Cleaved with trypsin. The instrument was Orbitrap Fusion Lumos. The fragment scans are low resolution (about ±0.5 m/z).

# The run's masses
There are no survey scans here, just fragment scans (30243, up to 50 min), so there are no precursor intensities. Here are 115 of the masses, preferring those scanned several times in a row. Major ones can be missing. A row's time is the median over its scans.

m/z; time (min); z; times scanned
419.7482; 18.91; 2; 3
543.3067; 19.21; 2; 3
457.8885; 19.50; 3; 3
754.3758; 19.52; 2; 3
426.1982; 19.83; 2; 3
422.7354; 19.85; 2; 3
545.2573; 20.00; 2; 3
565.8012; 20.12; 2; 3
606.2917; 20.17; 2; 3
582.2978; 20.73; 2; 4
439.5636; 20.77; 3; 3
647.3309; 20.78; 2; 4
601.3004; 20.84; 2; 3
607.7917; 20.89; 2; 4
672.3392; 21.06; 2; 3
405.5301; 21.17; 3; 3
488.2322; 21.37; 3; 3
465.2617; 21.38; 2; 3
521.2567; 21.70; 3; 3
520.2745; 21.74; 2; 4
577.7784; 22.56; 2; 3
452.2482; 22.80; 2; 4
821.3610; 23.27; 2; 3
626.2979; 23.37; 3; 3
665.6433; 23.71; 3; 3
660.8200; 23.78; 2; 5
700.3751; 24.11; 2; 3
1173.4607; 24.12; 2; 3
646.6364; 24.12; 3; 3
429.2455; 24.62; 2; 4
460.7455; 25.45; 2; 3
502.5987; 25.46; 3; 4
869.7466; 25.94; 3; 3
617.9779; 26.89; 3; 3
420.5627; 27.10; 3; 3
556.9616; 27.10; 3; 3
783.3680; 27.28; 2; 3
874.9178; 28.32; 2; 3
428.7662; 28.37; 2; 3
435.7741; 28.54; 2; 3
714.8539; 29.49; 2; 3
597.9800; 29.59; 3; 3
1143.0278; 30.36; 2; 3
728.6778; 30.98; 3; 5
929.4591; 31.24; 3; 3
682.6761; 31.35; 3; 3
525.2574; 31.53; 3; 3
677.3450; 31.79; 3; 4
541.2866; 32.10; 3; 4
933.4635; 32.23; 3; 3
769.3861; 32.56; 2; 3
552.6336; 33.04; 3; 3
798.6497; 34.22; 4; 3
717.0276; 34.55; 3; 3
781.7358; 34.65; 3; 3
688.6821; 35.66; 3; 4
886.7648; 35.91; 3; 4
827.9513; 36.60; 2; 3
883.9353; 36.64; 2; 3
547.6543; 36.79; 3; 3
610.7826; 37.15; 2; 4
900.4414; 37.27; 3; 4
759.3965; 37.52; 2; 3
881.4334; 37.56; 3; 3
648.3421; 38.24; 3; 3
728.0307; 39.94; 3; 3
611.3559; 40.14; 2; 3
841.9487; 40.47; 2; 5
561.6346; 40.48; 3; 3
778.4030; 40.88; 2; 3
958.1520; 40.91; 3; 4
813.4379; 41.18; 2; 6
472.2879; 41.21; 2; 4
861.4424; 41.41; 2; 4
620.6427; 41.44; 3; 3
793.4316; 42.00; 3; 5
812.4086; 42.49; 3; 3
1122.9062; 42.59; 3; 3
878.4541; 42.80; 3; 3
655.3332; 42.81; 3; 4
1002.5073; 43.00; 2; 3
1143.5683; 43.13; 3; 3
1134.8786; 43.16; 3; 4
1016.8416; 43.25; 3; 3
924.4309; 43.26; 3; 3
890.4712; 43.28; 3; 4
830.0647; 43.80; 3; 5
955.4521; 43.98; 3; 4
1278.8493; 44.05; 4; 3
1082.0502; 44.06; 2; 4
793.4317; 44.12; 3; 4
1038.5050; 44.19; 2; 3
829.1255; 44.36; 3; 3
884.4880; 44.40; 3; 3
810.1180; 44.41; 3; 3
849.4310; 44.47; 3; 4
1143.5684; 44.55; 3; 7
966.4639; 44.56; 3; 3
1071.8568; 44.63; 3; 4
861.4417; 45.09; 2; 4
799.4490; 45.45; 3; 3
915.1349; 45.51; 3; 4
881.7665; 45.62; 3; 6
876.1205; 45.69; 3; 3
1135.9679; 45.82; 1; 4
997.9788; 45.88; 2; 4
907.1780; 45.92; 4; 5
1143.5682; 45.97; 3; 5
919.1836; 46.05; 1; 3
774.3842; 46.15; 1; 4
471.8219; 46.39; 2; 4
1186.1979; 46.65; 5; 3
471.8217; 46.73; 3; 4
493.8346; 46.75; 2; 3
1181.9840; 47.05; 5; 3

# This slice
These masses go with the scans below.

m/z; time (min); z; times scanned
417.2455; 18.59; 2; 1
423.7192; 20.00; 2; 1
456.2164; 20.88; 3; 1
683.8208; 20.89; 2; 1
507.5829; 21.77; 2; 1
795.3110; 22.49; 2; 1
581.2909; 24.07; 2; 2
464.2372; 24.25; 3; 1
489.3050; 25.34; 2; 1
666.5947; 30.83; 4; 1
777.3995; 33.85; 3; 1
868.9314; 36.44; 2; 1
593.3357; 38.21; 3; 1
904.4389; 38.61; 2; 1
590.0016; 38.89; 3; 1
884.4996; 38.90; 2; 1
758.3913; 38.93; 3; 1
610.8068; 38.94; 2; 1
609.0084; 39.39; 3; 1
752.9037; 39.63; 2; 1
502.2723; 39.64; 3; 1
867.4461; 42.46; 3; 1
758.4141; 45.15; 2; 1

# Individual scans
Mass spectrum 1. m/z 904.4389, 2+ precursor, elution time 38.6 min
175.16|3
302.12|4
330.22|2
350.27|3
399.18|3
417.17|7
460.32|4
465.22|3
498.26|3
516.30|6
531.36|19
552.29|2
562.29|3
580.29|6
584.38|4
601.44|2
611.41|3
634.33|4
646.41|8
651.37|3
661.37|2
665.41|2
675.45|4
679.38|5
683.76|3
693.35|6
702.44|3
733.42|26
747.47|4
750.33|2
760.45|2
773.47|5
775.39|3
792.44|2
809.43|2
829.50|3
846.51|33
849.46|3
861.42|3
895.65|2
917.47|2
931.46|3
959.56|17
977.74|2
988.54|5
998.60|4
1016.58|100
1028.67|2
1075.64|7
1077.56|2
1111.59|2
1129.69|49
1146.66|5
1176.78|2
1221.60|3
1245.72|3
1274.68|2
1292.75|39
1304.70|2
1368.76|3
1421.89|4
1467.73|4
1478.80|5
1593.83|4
Assigned peaks: y1 +R = 175.16; y4 +GLD = 460.32; y5 +A = 531.36; y6 +D = 646.41; y7 +S = 733.42; y8 +L = 846.51; y9 +L = 959.56; y10 +G = 1016.58; y11 +L = 1129.69; y12 +Y = 1292.75; y13 +E = 1421.89; y14 +G = 1478.80; y15 +D = 1593.83; b3 +VDD = 330.22; b5 +GE = 516.30; b6 +Y = 679.38; b7 +L = 792.44; b8 +G = 849.46; b10 +LL = 1075.64; y8-NH3 = 829.50; y10-H2O = 998.60; y11-H2O = 1111.59; y12-H2O = 1274.68; b5-H2O = 498.26; b6-H2O = 661.37; b7-NH3 = 775.39; a3 = 302.12; a6 = 651.37; precursor-H2O²⁺ = 895.65
Leading candidate: VDDGEYLGLLSDAGLDR (secure, 99%)

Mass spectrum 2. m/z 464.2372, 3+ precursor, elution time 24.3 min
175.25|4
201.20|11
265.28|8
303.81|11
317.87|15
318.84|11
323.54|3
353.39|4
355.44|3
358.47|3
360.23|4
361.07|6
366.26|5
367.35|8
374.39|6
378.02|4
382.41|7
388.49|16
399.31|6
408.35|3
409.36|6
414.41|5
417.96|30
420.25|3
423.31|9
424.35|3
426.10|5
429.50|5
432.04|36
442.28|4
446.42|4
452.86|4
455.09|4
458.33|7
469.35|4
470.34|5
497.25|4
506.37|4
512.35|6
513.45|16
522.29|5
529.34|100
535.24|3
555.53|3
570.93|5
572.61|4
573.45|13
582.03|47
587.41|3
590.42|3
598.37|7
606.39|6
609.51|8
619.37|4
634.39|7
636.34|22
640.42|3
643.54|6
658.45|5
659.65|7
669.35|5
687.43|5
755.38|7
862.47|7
Assigned peaks: y4 = 529.34; y6 +PE = 755.38; y8²⁺ +RN = 513.45; y9²⁺ +H = 582.03; y9³⁺ = 388.49; b3 +DLH = 366.26; b4 +R = 522.29; b5 +N = 636.34; b7 +PE = 862.47; b7²⁺ = 432.04; a2 = 201.20
Leading candidate: DLHRNPEPAWR (secure, 99%)

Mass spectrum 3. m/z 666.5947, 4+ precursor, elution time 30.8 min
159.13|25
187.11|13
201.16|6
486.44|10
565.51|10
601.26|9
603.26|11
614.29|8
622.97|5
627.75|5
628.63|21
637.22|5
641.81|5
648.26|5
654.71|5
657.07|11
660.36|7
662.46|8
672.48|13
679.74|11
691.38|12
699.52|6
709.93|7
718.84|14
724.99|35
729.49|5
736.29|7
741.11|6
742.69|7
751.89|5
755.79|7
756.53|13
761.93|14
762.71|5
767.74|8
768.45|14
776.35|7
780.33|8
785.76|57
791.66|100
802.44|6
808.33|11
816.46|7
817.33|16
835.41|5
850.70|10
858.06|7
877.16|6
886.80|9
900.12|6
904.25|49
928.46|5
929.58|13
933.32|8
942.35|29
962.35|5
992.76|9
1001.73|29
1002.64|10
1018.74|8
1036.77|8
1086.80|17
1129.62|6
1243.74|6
Assigned peaks: y4 = 486.44; y5 +D = 601.26; y6 +A = 672.48; y7 +L = 785.76; y8 +T = 886.80; y9 +D = 1001.73; y10 +K = 1129.62; y10²⁺ = 565.51; y11²⁺ +D = 622.97; y12²⁺ +L = 679.74; y15²⁺ +GAE = 808.33; b2 +SV = 187.11; y18-H2O²⁺ = 942.35; b6-H2O = 614.29; b23-H2O³⁺ = 791.66; a2 = 159.13; precursor-H2O⁴⁺ = 662.46; y9 13C = 1002.64
Leading candidate: SVAE[+57.0215]TSMTGKGAELDKDTLADLVVR (uncertain, 40%); or SVAETSM[+57.0215]TGKGAELDKDTLADLVVR (outside chance, 15%); or SVAETSMTGKGAE[+57.0215]LDKDTLADLVVR (outside chance, 5%)
Localization is not certain.

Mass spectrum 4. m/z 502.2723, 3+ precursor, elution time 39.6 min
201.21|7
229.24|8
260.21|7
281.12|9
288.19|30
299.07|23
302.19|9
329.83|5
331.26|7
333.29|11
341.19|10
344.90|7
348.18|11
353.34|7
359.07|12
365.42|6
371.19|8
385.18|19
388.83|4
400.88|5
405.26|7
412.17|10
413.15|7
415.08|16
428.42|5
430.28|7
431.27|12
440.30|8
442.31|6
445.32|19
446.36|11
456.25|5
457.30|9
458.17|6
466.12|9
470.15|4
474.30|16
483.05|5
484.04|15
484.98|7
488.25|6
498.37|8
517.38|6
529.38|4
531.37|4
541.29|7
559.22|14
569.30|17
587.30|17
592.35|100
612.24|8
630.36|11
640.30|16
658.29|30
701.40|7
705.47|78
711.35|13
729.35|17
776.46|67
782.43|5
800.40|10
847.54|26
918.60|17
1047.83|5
Assigned peaks: y2 +LK = 260.21; y3 +A = 331.26; y4 +N = 445.32; y5 +F = 592.35; y6 +L = 705.47; y7 +A = 776.46; y7²⁺ = 388.83; y8 +A = 847.54; y9 +A = 918.60; b2 +VE = 229.24; b4 +AA = 371.19; b6 +SE = 587.30; b7 +A = 658.29; b7²⁺ = 329.83; b8 +A = 729.35; b8²⁺ = 365.42; b9 +A = 800.40; b9²⁺ = 400.88; b10²⁺ +L = 457.30; b5-H2O = 440.30; b6-H2O = 569.30; b7-H2O = 640.30; b8-H2O = 711.35; b9-H2O = 782.43; a2 = 201.21; a5 = 430.28
Leading candidate: VEAASEAAALFNALK (secure, 99%)

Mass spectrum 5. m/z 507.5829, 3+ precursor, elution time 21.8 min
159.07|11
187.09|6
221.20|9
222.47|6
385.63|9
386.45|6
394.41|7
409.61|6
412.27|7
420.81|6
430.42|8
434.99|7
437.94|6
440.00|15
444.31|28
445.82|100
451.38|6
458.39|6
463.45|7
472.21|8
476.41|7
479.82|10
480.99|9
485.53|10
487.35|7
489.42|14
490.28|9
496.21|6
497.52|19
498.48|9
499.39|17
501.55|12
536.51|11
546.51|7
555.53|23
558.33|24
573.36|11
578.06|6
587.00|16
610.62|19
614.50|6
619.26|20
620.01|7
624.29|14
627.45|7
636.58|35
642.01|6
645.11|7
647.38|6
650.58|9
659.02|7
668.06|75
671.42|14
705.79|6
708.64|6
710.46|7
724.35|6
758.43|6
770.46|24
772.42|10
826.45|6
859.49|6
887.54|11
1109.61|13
Assigned peaks: y4 = 444.31; y5 +E = 573.36; y7 +GK = 758.43; y8 +T = 859.49; y8²⁺ = 430.42; y10 +SY = 1109.61; y10²⁺ = 555.53; y11²⁺ +Q = 619.26; y12²⁺ +P = 668.06; y12³⁺ = 445.82; b2 +DA = 187.09; b4 +PQ = 412.27; b5 +S = 499.39; a2 = 159.07
Leading candidate: DAPQSYTGKEPATR (secure, 99%)

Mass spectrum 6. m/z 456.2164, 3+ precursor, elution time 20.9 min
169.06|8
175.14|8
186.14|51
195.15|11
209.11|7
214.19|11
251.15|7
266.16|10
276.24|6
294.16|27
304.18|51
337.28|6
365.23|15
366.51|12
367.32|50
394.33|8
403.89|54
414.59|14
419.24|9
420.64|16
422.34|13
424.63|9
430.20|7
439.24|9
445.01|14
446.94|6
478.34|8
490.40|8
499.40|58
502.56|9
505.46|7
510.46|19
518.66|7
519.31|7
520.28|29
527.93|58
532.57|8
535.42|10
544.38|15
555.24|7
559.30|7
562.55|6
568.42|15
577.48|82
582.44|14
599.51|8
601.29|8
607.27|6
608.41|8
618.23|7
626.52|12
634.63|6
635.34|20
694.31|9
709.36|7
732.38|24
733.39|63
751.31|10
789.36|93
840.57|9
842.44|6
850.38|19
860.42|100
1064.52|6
Assigned peaks: y1 +R = 175.14; y2 +E = 304.18; y3 +D = 419.24; y4 +T = 520.28; y7 +GPD = 789.36; y8 +A = 860.42; y9²⁺ +H = 499.40; y10²⁺ +G = 527.93; y11²⁺ +V = 577.48; b2 +NV = 214.19; b9²⁺ = 424.63; b11²⁺ +TD = 532.57; y8-H2O = 842.44; y11-H2O²⁺ = 568.42; a2 = 186.14; y6²⁺ or b8²⁺ = 366.51; y5 or b7 = 635.34; y6 or b8 = 732.38
Leading candidate: NVVGHAGPDTDER (secure, 99%)

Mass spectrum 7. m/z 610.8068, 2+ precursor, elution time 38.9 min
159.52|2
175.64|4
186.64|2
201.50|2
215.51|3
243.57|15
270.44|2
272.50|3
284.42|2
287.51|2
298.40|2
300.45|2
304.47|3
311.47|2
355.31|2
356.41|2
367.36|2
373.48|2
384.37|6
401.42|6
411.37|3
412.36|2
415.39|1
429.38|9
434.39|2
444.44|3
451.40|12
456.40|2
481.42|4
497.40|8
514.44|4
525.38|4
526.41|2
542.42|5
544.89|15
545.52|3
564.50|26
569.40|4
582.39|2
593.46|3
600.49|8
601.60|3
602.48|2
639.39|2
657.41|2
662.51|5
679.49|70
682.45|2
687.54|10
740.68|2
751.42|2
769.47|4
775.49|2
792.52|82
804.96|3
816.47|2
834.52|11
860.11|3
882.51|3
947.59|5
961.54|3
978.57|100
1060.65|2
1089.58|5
Assigned peaks: y3 +FER = 451.40; y4 +L = 564.50; y5 +D = 679.49; y6 +L = 792.52; y7 +W = 978.57; b4 = 429.38; b5 +L = 542.42; b6 +D = 657.41; y5-NH3 = 662.51; y6-NH3 = 775.49; y7-NH3 = 961.54; y8-NH3 = 1089.58; y8-H2O²⁺ = 544.89; b4-H2O = 411.37; b5-NH3 = 525.38; b6-H2O = 639.39; a4 = 401.42; a5 = 514.44
Leading candidate: GGQWLDLFER (secure, 99%)

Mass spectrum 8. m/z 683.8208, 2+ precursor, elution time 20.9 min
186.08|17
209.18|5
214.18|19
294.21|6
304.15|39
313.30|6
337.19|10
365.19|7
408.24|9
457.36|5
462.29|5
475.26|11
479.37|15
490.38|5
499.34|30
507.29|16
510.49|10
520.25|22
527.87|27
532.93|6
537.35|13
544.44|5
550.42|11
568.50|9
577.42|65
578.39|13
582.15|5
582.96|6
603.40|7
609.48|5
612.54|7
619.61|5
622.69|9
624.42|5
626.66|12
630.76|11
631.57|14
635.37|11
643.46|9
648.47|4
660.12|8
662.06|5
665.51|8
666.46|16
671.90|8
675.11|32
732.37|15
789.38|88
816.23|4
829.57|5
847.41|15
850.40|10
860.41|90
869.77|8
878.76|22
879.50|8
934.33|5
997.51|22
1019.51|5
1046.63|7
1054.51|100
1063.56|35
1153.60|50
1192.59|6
The same neutral mass as scan 6, in a different charge state and at about the same time. The peaks in common include that scan's b2, y2, y4, y7, y8, y9²⁺, y10²⁺ and y11²⁺.
Assigned peaks: y2 +ER = 304.15; y4 +TD = 520.25; y6 +PD = 732.37; y7 +G = 789.38; y8 +A = 860.41; y9 +H = 997.51; y9²⁺ = 499.34; y10 +G = 1054.51; y10²⁺ = 527.87; y11 +V = 1153.60; y11²⁺ = 577.42; b2 +NV = 214.18; b3 +V = 313.30; b5 +GH = 507.29; b6 +A = 578.39; b9 +GPD = 847.41; b11 +TD = 1063.56; b12 +E = 1192.59; y11-H2O²⁺ = 568.50; b5-NH3 = 490.38; b9-H2O = 829.57; b11-NH3 = 1046.63; a2 = 186.08; a5 = 479.37; b7 or y5 = 635.37; precursor-H2O²⁺ = 675.11
Leading candidate: NVVGHAGPDTDER (secure, 99%)

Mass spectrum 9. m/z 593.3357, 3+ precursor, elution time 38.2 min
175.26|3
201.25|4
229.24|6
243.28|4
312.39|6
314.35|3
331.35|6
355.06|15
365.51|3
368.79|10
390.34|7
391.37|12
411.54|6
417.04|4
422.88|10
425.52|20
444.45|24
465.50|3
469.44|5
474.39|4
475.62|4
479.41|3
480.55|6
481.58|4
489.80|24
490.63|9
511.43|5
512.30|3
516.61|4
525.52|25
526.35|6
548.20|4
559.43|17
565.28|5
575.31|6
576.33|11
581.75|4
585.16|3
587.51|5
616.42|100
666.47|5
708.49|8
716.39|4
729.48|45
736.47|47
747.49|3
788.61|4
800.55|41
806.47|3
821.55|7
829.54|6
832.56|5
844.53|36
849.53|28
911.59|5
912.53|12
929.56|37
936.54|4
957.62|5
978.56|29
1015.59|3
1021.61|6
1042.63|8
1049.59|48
Assigned peaks: y1 +R = 175.26; y3 +GV = 331.35; y4 +L = 444.45; y5 +D = 559.43; y6 +G = 616.42; y7 +L = 729.48; y8 +A = 800.55; y9 +E = 929.56; y9²⁺ = 465.50; y10 +L = 1042.63; b4 = 469.44; b7 +GPL = 736.47; b7²⁺ = 368.79; b8 +L = 849.53; b8²⁺ = 425.52; b9 +E = 978.56; b9²⁺ = 489.80; b10 +A = 1049.59; b10²⁺ = 525.52; y9-H2O = 911.59; y9-NH3 = 912.53; b8-NH3 = 832.56; a7 = 708.49
Leading candidate: SRPQGPLLEALGDLGVR (secure, 99%)

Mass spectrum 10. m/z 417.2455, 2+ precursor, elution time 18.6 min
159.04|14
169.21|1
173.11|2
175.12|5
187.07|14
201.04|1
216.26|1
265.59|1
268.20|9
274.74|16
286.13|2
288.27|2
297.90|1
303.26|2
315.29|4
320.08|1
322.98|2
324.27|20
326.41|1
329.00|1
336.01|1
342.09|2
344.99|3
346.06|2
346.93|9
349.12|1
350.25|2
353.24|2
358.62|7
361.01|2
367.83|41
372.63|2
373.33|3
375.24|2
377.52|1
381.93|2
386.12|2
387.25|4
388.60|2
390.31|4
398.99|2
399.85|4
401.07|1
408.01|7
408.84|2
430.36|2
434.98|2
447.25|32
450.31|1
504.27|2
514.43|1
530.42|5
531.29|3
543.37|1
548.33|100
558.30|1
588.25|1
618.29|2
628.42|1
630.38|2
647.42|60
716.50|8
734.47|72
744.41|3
Assigned peaks: y1 +R = 175.12; y3 +SK = 390.31; y4 +G = 447.25; y5 +T = 548.33; y5²⁺ = 274.74; y6 +V = 647.42; y6²⁺ = 324.27; y7 +S = 734.47; y7²⁺ = 367.83; b2 +VS = 187.07; b4 +VT = 387.25; y3-NH3 = 373.33; y6-NH3 = 630.38; y7-H2O = 716.50; b3-H2O = 268.20; a2 = 159.04
Leading candidate: VSVTGSKR (secure, 99%)

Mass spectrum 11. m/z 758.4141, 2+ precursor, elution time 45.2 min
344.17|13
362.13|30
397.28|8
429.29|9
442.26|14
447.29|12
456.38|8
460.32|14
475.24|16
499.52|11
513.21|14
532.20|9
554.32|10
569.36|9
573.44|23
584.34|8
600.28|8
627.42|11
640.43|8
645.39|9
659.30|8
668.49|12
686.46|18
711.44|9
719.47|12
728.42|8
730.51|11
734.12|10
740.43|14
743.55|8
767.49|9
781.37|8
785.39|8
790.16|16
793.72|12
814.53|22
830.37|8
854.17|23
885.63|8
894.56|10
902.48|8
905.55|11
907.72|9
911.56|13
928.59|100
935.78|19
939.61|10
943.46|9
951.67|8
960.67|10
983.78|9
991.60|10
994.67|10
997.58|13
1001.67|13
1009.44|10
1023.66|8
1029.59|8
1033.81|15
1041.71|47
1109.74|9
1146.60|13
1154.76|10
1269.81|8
Assigned peaks: y4 = 460.32; y5 +L = 573.44; y6 +I = 686.46; y7 +Q = 814.53; y8 +N = 928.59; y9 +I = 1041.71; y10 +L = 1154.76; y11 +D = 1269.81; b3 +MDD = 362.13; b4 +L = 475.24; b7 +INQ = 830.37; b8 +I = 943.46; y6-H2O = 668.49; y8-NH3 = 911.56; y9-H2O = 1023.66; a4 = 447.29
Leading candidate: MDDLINQILTLAR (secure, 99%)

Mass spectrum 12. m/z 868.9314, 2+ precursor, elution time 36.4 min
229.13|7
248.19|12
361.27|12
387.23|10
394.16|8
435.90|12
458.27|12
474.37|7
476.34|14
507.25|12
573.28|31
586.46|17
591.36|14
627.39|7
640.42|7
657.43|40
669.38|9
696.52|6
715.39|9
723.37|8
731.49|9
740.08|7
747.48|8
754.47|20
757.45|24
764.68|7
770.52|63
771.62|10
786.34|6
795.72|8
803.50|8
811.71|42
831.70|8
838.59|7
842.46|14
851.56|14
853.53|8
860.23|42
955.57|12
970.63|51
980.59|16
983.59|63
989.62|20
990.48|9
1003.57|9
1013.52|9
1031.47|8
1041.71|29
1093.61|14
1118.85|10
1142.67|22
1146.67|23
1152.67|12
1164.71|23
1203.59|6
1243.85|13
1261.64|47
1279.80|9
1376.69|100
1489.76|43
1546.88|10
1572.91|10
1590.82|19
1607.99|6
Assigned peaks: no assignments
Leading candidate: unknown

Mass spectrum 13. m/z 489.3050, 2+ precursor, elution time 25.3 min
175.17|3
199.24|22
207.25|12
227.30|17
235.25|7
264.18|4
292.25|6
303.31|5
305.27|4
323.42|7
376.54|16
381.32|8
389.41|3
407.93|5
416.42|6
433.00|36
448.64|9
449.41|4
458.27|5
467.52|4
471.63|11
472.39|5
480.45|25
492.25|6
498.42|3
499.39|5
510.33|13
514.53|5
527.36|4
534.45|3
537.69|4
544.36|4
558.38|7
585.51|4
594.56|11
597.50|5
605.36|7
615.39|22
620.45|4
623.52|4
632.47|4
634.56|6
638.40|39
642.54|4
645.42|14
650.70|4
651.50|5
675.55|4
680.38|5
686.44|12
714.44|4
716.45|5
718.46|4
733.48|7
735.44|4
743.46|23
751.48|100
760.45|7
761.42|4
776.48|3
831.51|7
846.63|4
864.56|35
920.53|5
Assigned peaks: y3 +YAK = 381.32; y4 +E = 510.33; y5 +K = 638.40; y6 +I = 751.48; y6²⁺ = 376.54; y7 +L = 864.56; y7²⁺ = 433.00; b2 +IL = 227.30; b5 +IKE = 597.50; b6 +Y = 760.45; b7 +A = 831.51; y4-H2O = 492.25; y5-H2O = 620.45; y6-H2O = 733.48; y7-H2O = 846.63; b6-NH3 = 743.46; a2 = 199.24; precursor-H2O²⁺ = 480.45; b6 13C = 761.42
Leading candidate: ILIKEYAK (secure, 99%)

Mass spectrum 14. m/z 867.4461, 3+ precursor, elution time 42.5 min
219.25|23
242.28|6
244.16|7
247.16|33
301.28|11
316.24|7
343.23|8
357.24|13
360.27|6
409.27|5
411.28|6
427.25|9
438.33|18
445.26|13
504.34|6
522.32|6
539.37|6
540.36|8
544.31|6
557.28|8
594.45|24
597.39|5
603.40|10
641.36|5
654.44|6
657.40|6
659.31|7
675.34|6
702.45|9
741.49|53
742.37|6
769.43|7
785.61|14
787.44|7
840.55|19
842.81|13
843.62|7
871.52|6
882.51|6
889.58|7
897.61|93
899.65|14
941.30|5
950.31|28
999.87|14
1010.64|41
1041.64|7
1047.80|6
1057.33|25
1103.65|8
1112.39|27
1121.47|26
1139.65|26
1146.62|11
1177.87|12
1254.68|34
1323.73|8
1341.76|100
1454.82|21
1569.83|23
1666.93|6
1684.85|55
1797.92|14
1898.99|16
Assigned peaks: y2 +PK = 244.16; y3 +G = 301.28; y4 +H = 438.33; y6 +GV = 594.45; y7 +F = 741.49; y8 +V = 840.55; y9 +G = 897.61; y10 +L = 1010.64; y11 +E = 1139.65; y12 +D = 1254.68; y13 +S = 1341.76; y14 +I = 1454.82; y15 +D = 1569.83; y16 +D = 1684.85; y16²⁺ = 842.81; y17 +I = 1797.92; y17²⁺ = 899.65; y18 +T = 1898.99; y18²⁺ = 950.31; y19²⁺ +V = 999.87; y20²⁺ +D = 1057.33; y21²⁺ +Q = 1121.47; y22²⁺ +I = 1177.87; b2 +VF = 247.16; b3 +I = 360.27; b5 +QD = 603.40; b6 +V = 702.45; b10 = 1146.62; y13-H2O = 1323.73; y16-H2O = 1666.93; a2 = 219.25; y15²⁺ or y22³⁺ = 785.61; y7 13C = 742.37
Leading candidate: VFIQDVTIDDISDELGVFGVHGPK (secure, 99%)

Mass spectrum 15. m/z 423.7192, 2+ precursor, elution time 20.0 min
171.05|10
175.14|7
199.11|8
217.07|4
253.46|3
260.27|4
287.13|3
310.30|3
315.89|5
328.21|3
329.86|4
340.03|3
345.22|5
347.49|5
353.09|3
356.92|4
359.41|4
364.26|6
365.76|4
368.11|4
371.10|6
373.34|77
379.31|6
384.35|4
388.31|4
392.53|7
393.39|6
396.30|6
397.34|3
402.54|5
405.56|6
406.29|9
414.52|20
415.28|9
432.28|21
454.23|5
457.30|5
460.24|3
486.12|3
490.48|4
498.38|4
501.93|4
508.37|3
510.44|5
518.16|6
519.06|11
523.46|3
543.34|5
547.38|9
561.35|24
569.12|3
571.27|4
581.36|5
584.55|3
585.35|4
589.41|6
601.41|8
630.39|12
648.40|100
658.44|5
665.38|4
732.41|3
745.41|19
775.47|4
Assigned peaks: y1 +R = 175.14; y3 +VA = 345.22; y4 +S = 432.28; y5 +E = 561.35; y6 +S = 648.40; y7 +P = 745.41; y7²⁺ = 373.34; b2 +TP = 199.11; b6 = 601.41; y3-NH3 = 328.21; y5-H2O = 543.34; y6-H2O = 630.39; a2 = 171.05; precursor-H2O²⁺ = 414.52
Leading candidate: TPSESVAR (secure, 99%)

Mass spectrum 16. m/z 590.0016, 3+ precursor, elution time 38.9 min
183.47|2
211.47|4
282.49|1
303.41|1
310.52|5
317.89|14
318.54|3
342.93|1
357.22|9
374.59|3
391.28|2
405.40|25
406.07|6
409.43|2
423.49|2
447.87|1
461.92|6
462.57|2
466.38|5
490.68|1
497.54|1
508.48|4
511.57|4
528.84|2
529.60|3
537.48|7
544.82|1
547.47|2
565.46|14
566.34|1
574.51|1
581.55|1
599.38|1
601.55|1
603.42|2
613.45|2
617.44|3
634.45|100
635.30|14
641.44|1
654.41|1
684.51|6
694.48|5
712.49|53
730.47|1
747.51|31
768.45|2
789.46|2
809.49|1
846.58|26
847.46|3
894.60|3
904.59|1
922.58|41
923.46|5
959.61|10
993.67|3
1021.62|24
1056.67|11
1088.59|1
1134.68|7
Assigned peaks: y4 = 466.38; y6 +PA = 634.45; y6²⁺ = 317.89; y7 +L = 747.51; y8 +V = 846.58; y9 +L = 959.61; y10 +P = 1056.67; y10²⁺ = 528.84; b5 = 508.48; b6 +G = 565.46; b7 +F = 712.49; b8 +P = 809.49; b8²⁺ = 405.40; b9 +L = 922.58; b9²⁺ = 461.92; b10 +V = 1021.62; b10²⁺ = 511.57; b11 +L = 1134.68; y6-NH3 = 617.44; b7-H2O = 694.48; a7 = 684.51; b6 13C = 566.34; y6 13C = 635.30; y8 13C = 847.46; b9 13C = 923.46
Leading candidate: HASLVGFPLVLPAYAGR (secure, 99%)

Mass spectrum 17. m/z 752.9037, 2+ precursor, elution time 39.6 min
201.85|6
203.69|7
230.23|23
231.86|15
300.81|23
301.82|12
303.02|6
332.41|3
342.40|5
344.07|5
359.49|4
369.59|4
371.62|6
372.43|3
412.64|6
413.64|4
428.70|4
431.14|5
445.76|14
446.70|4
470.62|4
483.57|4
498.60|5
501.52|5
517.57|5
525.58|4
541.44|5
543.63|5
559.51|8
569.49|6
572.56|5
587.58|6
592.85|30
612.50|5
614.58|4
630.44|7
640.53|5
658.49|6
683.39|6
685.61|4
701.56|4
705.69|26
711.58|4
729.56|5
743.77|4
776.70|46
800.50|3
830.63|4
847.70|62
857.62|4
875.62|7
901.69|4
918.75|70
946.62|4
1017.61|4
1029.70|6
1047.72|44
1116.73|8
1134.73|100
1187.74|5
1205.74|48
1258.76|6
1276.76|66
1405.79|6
Same neutral mass as scan 4, at another charge and at about the same time. Recurring here: that scan's b7, b8, b9, y4, y6, y7, y8 and y9.
Assigned peaks: y4 = 445.76; y6 +LF = 705.69; y7 +A = 776.70; y8 +A = 847.70; y9 +A = 918.75; y10 +E = 1047.72; y11 +S = 1134.73; y12 +A = 1205.74; y13 +A = 1276.76; y14 +E = 1405.79; b6 = 587.58; b7 +A = 658.49; b8 +A = 729.56; b9 +A = 800.50; y8-NH3 = 830.63; y9-NH3 = 901.69; y10-H2O = 1029.70; y11-H2O = 1116.73; y12-H2O = 1187.74; y13-H2O = 1258.76; b6-H2O = 569.49; b7-H2O = 640.53; b8-H2O = 711.58; a8 = 701.56; y4 13C = 446.70
Leading candidate: VEAASEAAALFNALK (secure, 99%)

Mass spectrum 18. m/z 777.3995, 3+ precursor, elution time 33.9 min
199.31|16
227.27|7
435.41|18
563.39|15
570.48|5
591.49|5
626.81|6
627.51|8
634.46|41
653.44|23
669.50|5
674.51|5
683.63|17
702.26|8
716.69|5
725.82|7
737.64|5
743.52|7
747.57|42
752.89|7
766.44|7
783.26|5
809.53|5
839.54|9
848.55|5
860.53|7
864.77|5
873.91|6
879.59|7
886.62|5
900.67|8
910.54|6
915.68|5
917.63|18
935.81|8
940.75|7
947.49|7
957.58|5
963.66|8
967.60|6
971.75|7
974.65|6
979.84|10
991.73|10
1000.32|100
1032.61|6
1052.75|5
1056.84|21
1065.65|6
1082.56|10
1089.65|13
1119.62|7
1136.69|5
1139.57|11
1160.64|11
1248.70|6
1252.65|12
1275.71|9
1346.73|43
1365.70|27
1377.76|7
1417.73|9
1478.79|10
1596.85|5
Assigned peaks: y3 +PYR = 435.41; y4 +Q = 563.39; y5 +A = 634.46; y6 +L = 747.57; y7 +L = 860.53; y8 +G = 917.63; y9 +D = 1032.61; y10 +G = 1089.65; y11 +A = 1160.64; y12 +D = 1275.71; y13 +A = 1346.73; y14 +A = 1417.73; y21²⁺ = 1052.75; b2 +II = 227.27; b7 = 669.50; y19-H2O²⁺ = 979.84; a2 = 199.31; a6 = 570.48
Leading candidate: IIGAAD[+57.0215]AMLAADAGDGLLAQPYR (uncertain, 55%); or IIGAADAM[+57.0215]LAADAGDGLLAQPYR (outside chance, 10%); or IIGAADAMLAAD[+57.0215]AGDGLLAQPYR (outside chance, 5%)
Localization is not certain.

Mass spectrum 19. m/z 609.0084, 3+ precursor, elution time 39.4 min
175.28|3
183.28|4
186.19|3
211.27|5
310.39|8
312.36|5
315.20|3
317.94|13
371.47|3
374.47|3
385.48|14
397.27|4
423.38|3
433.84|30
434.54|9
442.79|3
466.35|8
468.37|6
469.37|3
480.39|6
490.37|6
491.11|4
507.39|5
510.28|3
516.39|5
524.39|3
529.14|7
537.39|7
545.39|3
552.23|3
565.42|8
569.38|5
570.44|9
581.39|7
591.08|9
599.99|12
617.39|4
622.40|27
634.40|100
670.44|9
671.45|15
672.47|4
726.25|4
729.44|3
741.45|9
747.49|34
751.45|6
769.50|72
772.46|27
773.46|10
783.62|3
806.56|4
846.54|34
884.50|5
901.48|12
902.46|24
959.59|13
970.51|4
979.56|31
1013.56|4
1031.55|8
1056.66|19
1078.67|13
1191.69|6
Assigned peaks: y1 +R = 175.28; y6 = 634.40; y6²⁺ = 317.94; y7 +L = 747.49; y7²⁺ = 374.47; y8 +V = 846.54; y9 +L = 959.59; y9²⁺ = 480.39; y10 +P = 1056.66; b5 = 565.42; b6 +G = 622.40; b7 +F = 769.50; b7²⁺ = 385.48; b8²⁺ +P = 433.84; b9 +L = 979.56; b9²⁺ = 490.37; b10 +V = 1078.67; b11 +L = 1191.69; y6-NH3 = 617.39; y7-H2O = 729.44; b7-H2O = 751.45; a7 = 741.45; b13-H2O²⁺ or y13-H2O²⁺ = 671.45
Leading candidate: [+57.0215]-HASLVGFPLVLPAYAGR (uncertain, 40%); or H[+57.0215]ASLVGFPLVLPAYAGR (outside chance, 35%)
Localization is not certain.

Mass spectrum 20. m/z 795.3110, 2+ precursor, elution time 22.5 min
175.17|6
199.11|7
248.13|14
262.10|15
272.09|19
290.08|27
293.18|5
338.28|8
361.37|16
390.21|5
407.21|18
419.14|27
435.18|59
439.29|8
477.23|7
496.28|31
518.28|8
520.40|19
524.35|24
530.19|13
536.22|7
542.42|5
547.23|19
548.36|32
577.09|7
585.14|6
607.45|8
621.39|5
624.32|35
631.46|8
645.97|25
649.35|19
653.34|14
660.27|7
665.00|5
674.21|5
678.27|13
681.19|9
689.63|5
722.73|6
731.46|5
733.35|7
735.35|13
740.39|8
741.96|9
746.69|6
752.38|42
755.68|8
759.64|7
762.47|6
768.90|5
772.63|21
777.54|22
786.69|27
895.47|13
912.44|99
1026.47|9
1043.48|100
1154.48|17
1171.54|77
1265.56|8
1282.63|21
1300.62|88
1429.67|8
Assigned peaks: y1 +R = 175.17; y2 +Y = 338.28; y3 +T = 439.29; y4 +G = 496.28; y5 +Q = 624.32; y6 +Q = 752.38; y7 +C[+57.0215] = 912.44; y8 +M = 1043.48; y9 +Q = 1171.54; y10 +E = 1300.62; y11 +E = 1429.67; b2 +C[+57.0215]E = 290.08; b3 +E = 419.14; b4 +Q = 547.23; b5 +M = 678.27; y5-NH3 = 607.45; y6-NH3 = 735.35; y7-NH3 = 895.47; y8-NH3 = 1026.47; y9-NH3 = 1154.48; y10-H2O = 1282.63; b2-H2O = 272.09; b4-NH3 = 530.19; b5-H2O = 660.27; a2 = 262.10
Leading candidate: C[+57.0215]EEQMC[+57.0215]QQGTYR (secure, 99%)

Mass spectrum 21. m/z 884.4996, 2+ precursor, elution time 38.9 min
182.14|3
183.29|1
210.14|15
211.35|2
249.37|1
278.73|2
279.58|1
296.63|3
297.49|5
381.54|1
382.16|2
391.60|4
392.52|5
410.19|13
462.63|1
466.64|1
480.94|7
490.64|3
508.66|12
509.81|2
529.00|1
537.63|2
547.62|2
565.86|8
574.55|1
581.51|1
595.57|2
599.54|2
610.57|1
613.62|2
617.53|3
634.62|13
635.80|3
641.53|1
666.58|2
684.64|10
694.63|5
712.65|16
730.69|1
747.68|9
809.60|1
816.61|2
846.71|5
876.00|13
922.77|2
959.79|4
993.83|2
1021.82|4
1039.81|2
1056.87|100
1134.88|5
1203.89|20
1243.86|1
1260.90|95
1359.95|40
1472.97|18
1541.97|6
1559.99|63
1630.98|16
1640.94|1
Same neutral mass as scan 16, in a different charge state and at about the same time. Shared peaks include that scan's b9, b10, b11, y6, y7, y8, y9 and y10.
Assigned peaks: y6 = 634.62; y7 +L = 747.68; y8 +V = 846.71; y9 +L = 959.79; y10 +P = 1056.87; y11 +F = 1203.89; y12 +G = 1260.90; y13 +V = 1359.95; y14 +L = 1472.97; y15 +S = 1559.99; y16 +A = 1630.98; b5 = 508.66; b7 +GF = 712.65; b8 +P = 809.60; b9 +L = 922.77; b10 +V = 1021.82; b11 +L = 1134.88; y6-NH3 = 617.53; y10-NH3 = 1039.81; y15-H2O = 1541.97; b4-H2O = 391.60; b5-H2O = 490.64; b6-H2O = 547.62; b7-H2O = 694.63; a7 = 684.64; b5 13C = 509.81; y6 13C = 635.80
Leading candidate: HASLVGFPLVLPAYAGR (secure, 99%)

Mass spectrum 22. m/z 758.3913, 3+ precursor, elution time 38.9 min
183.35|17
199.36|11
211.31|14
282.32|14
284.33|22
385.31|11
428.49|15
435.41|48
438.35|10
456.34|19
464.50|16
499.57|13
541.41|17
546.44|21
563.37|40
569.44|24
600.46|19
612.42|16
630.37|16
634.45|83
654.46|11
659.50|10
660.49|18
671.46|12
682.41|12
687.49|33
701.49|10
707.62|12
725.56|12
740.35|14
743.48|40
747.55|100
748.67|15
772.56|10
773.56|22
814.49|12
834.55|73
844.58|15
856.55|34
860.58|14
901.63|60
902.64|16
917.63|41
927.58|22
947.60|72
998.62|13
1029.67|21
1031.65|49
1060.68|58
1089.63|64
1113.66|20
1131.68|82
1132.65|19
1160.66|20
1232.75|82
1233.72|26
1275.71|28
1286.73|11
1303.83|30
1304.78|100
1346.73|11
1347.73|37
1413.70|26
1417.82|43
Assigned peaks: y3 +PYR = 435.41; y4 +Q = 563.37; y4²⁺ = 282.32; y5 +A = 634.45; y6 +L = 747.55; y7 +L = 860.58; y8 +G = 917.63; y10 +GD = 1089.63; y11 +A = 1160.66; y12 +D = 1275.71; y13 +A = 1346.73; y14 +A = 1417.82; b3 +IIG = 284.33; b6 +AAD = 541.41; b7 +A = 612.42; b8 +M = 743.48; b9 +L = 856.55; b10 +A = 927.58; b10²⁺ = 464.50; b11 +A = 998.62; b12 +D = 1113.66; b16 = 1413.70; b16²⁺ = 707.62; y4-NH3 = 546.44; a2 = 199.36; y6 13C = 748.67
Leading candidate: IIGAADAMLAADAGDGLLAQPYR (secure, 99%)

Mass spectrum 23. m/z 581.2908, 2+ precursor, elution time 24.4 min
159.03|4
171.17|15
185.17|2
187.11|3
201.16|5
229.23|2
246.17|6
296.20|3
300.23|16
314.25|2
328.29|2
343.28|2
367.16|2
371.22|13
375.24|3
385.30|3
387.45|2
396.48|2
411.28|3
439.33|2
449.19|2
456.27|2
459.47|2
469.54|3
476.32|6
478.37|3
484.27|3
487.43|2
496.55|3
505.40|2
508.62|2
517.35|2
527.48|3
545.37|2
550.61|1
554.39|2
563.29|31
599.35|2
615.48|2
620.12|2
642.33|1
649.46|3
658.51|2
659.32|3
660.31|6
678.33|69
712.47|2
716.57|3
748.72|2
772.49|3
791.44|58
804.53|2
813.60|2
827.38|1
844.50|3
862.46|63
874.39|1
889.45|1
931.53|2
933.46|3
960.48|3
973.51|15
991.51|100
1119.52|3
Assigned peaks: y2 +AR = 246.17; y3 +E = 375.24; y4 +T = 476.32; y5 +S = 563.29; y6 +D = 678.33; y7 +L = 791.44; y7²⁺ = 396.48; y8 +A = 862.46; y9 +E = 991.51; b2 +AV = 171.17; b3 +E = 300.23; b4 +A = 371.22; b5 +L = 484.27; b6 +D = 599.35; y2-NH3 = 229.23; y5-H2O = 545.37; y6-H2O = 660.31; y8-H2O = 844.50; y9-H2O = 973.51
Leading candidate: AVEALDSTEAR (secure, 99%)

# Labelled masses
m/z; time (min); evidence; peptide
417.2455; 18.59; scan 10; VSVTGSKR
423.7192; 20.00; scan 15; TPSESVAR
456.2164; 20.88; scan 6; NVVGHAGPDTDER
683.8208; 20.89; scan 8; NVVGHAGPDTDER
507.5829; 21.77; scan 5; DAPQSYTGKEPATR
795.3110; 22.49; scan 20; C[+57.0215]EEQMC[+57.0215]QQGTYR
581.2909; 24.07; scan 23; AVEALDSTEAR
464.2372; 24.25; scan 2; DLHRNPEPAWR
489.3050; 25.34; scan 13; ILIKEYAK
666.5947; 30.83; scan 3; SVAE[+57.0215]TSMTGKGAELDKDTLADLVVR (only a guess)
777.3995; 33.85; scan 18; IIGAAD[+57.0215]AMLAADAGDGLLAQPYR (uncertain)
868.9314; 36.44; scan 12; not assigned
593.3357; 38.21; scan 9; SRPQGPLLEALGDLGVR
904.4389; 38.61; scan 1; VDDGEYLGLLSDAGLDR
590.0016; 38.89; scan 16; HASLVGFPLVLPAYAGR
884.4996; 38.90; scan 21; HASLVGFPLVLPAYAGR
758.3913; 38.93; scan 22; IIGAADAMLAADAGDGLLAQPYR
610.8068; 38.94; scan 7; GGQWLDLFER
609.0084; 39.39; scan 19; [+57.0215]-HASLVGFPLVLPAYAGR (only a guess)
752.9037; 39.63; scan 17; VEAASEAAALFNALK
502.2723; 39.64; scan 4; VEAASEAAALFNALK
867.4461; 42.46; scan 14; VFIQDVTIDDISDELGVFGVHGPK
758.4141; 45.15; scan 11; MDDLINQILTLAR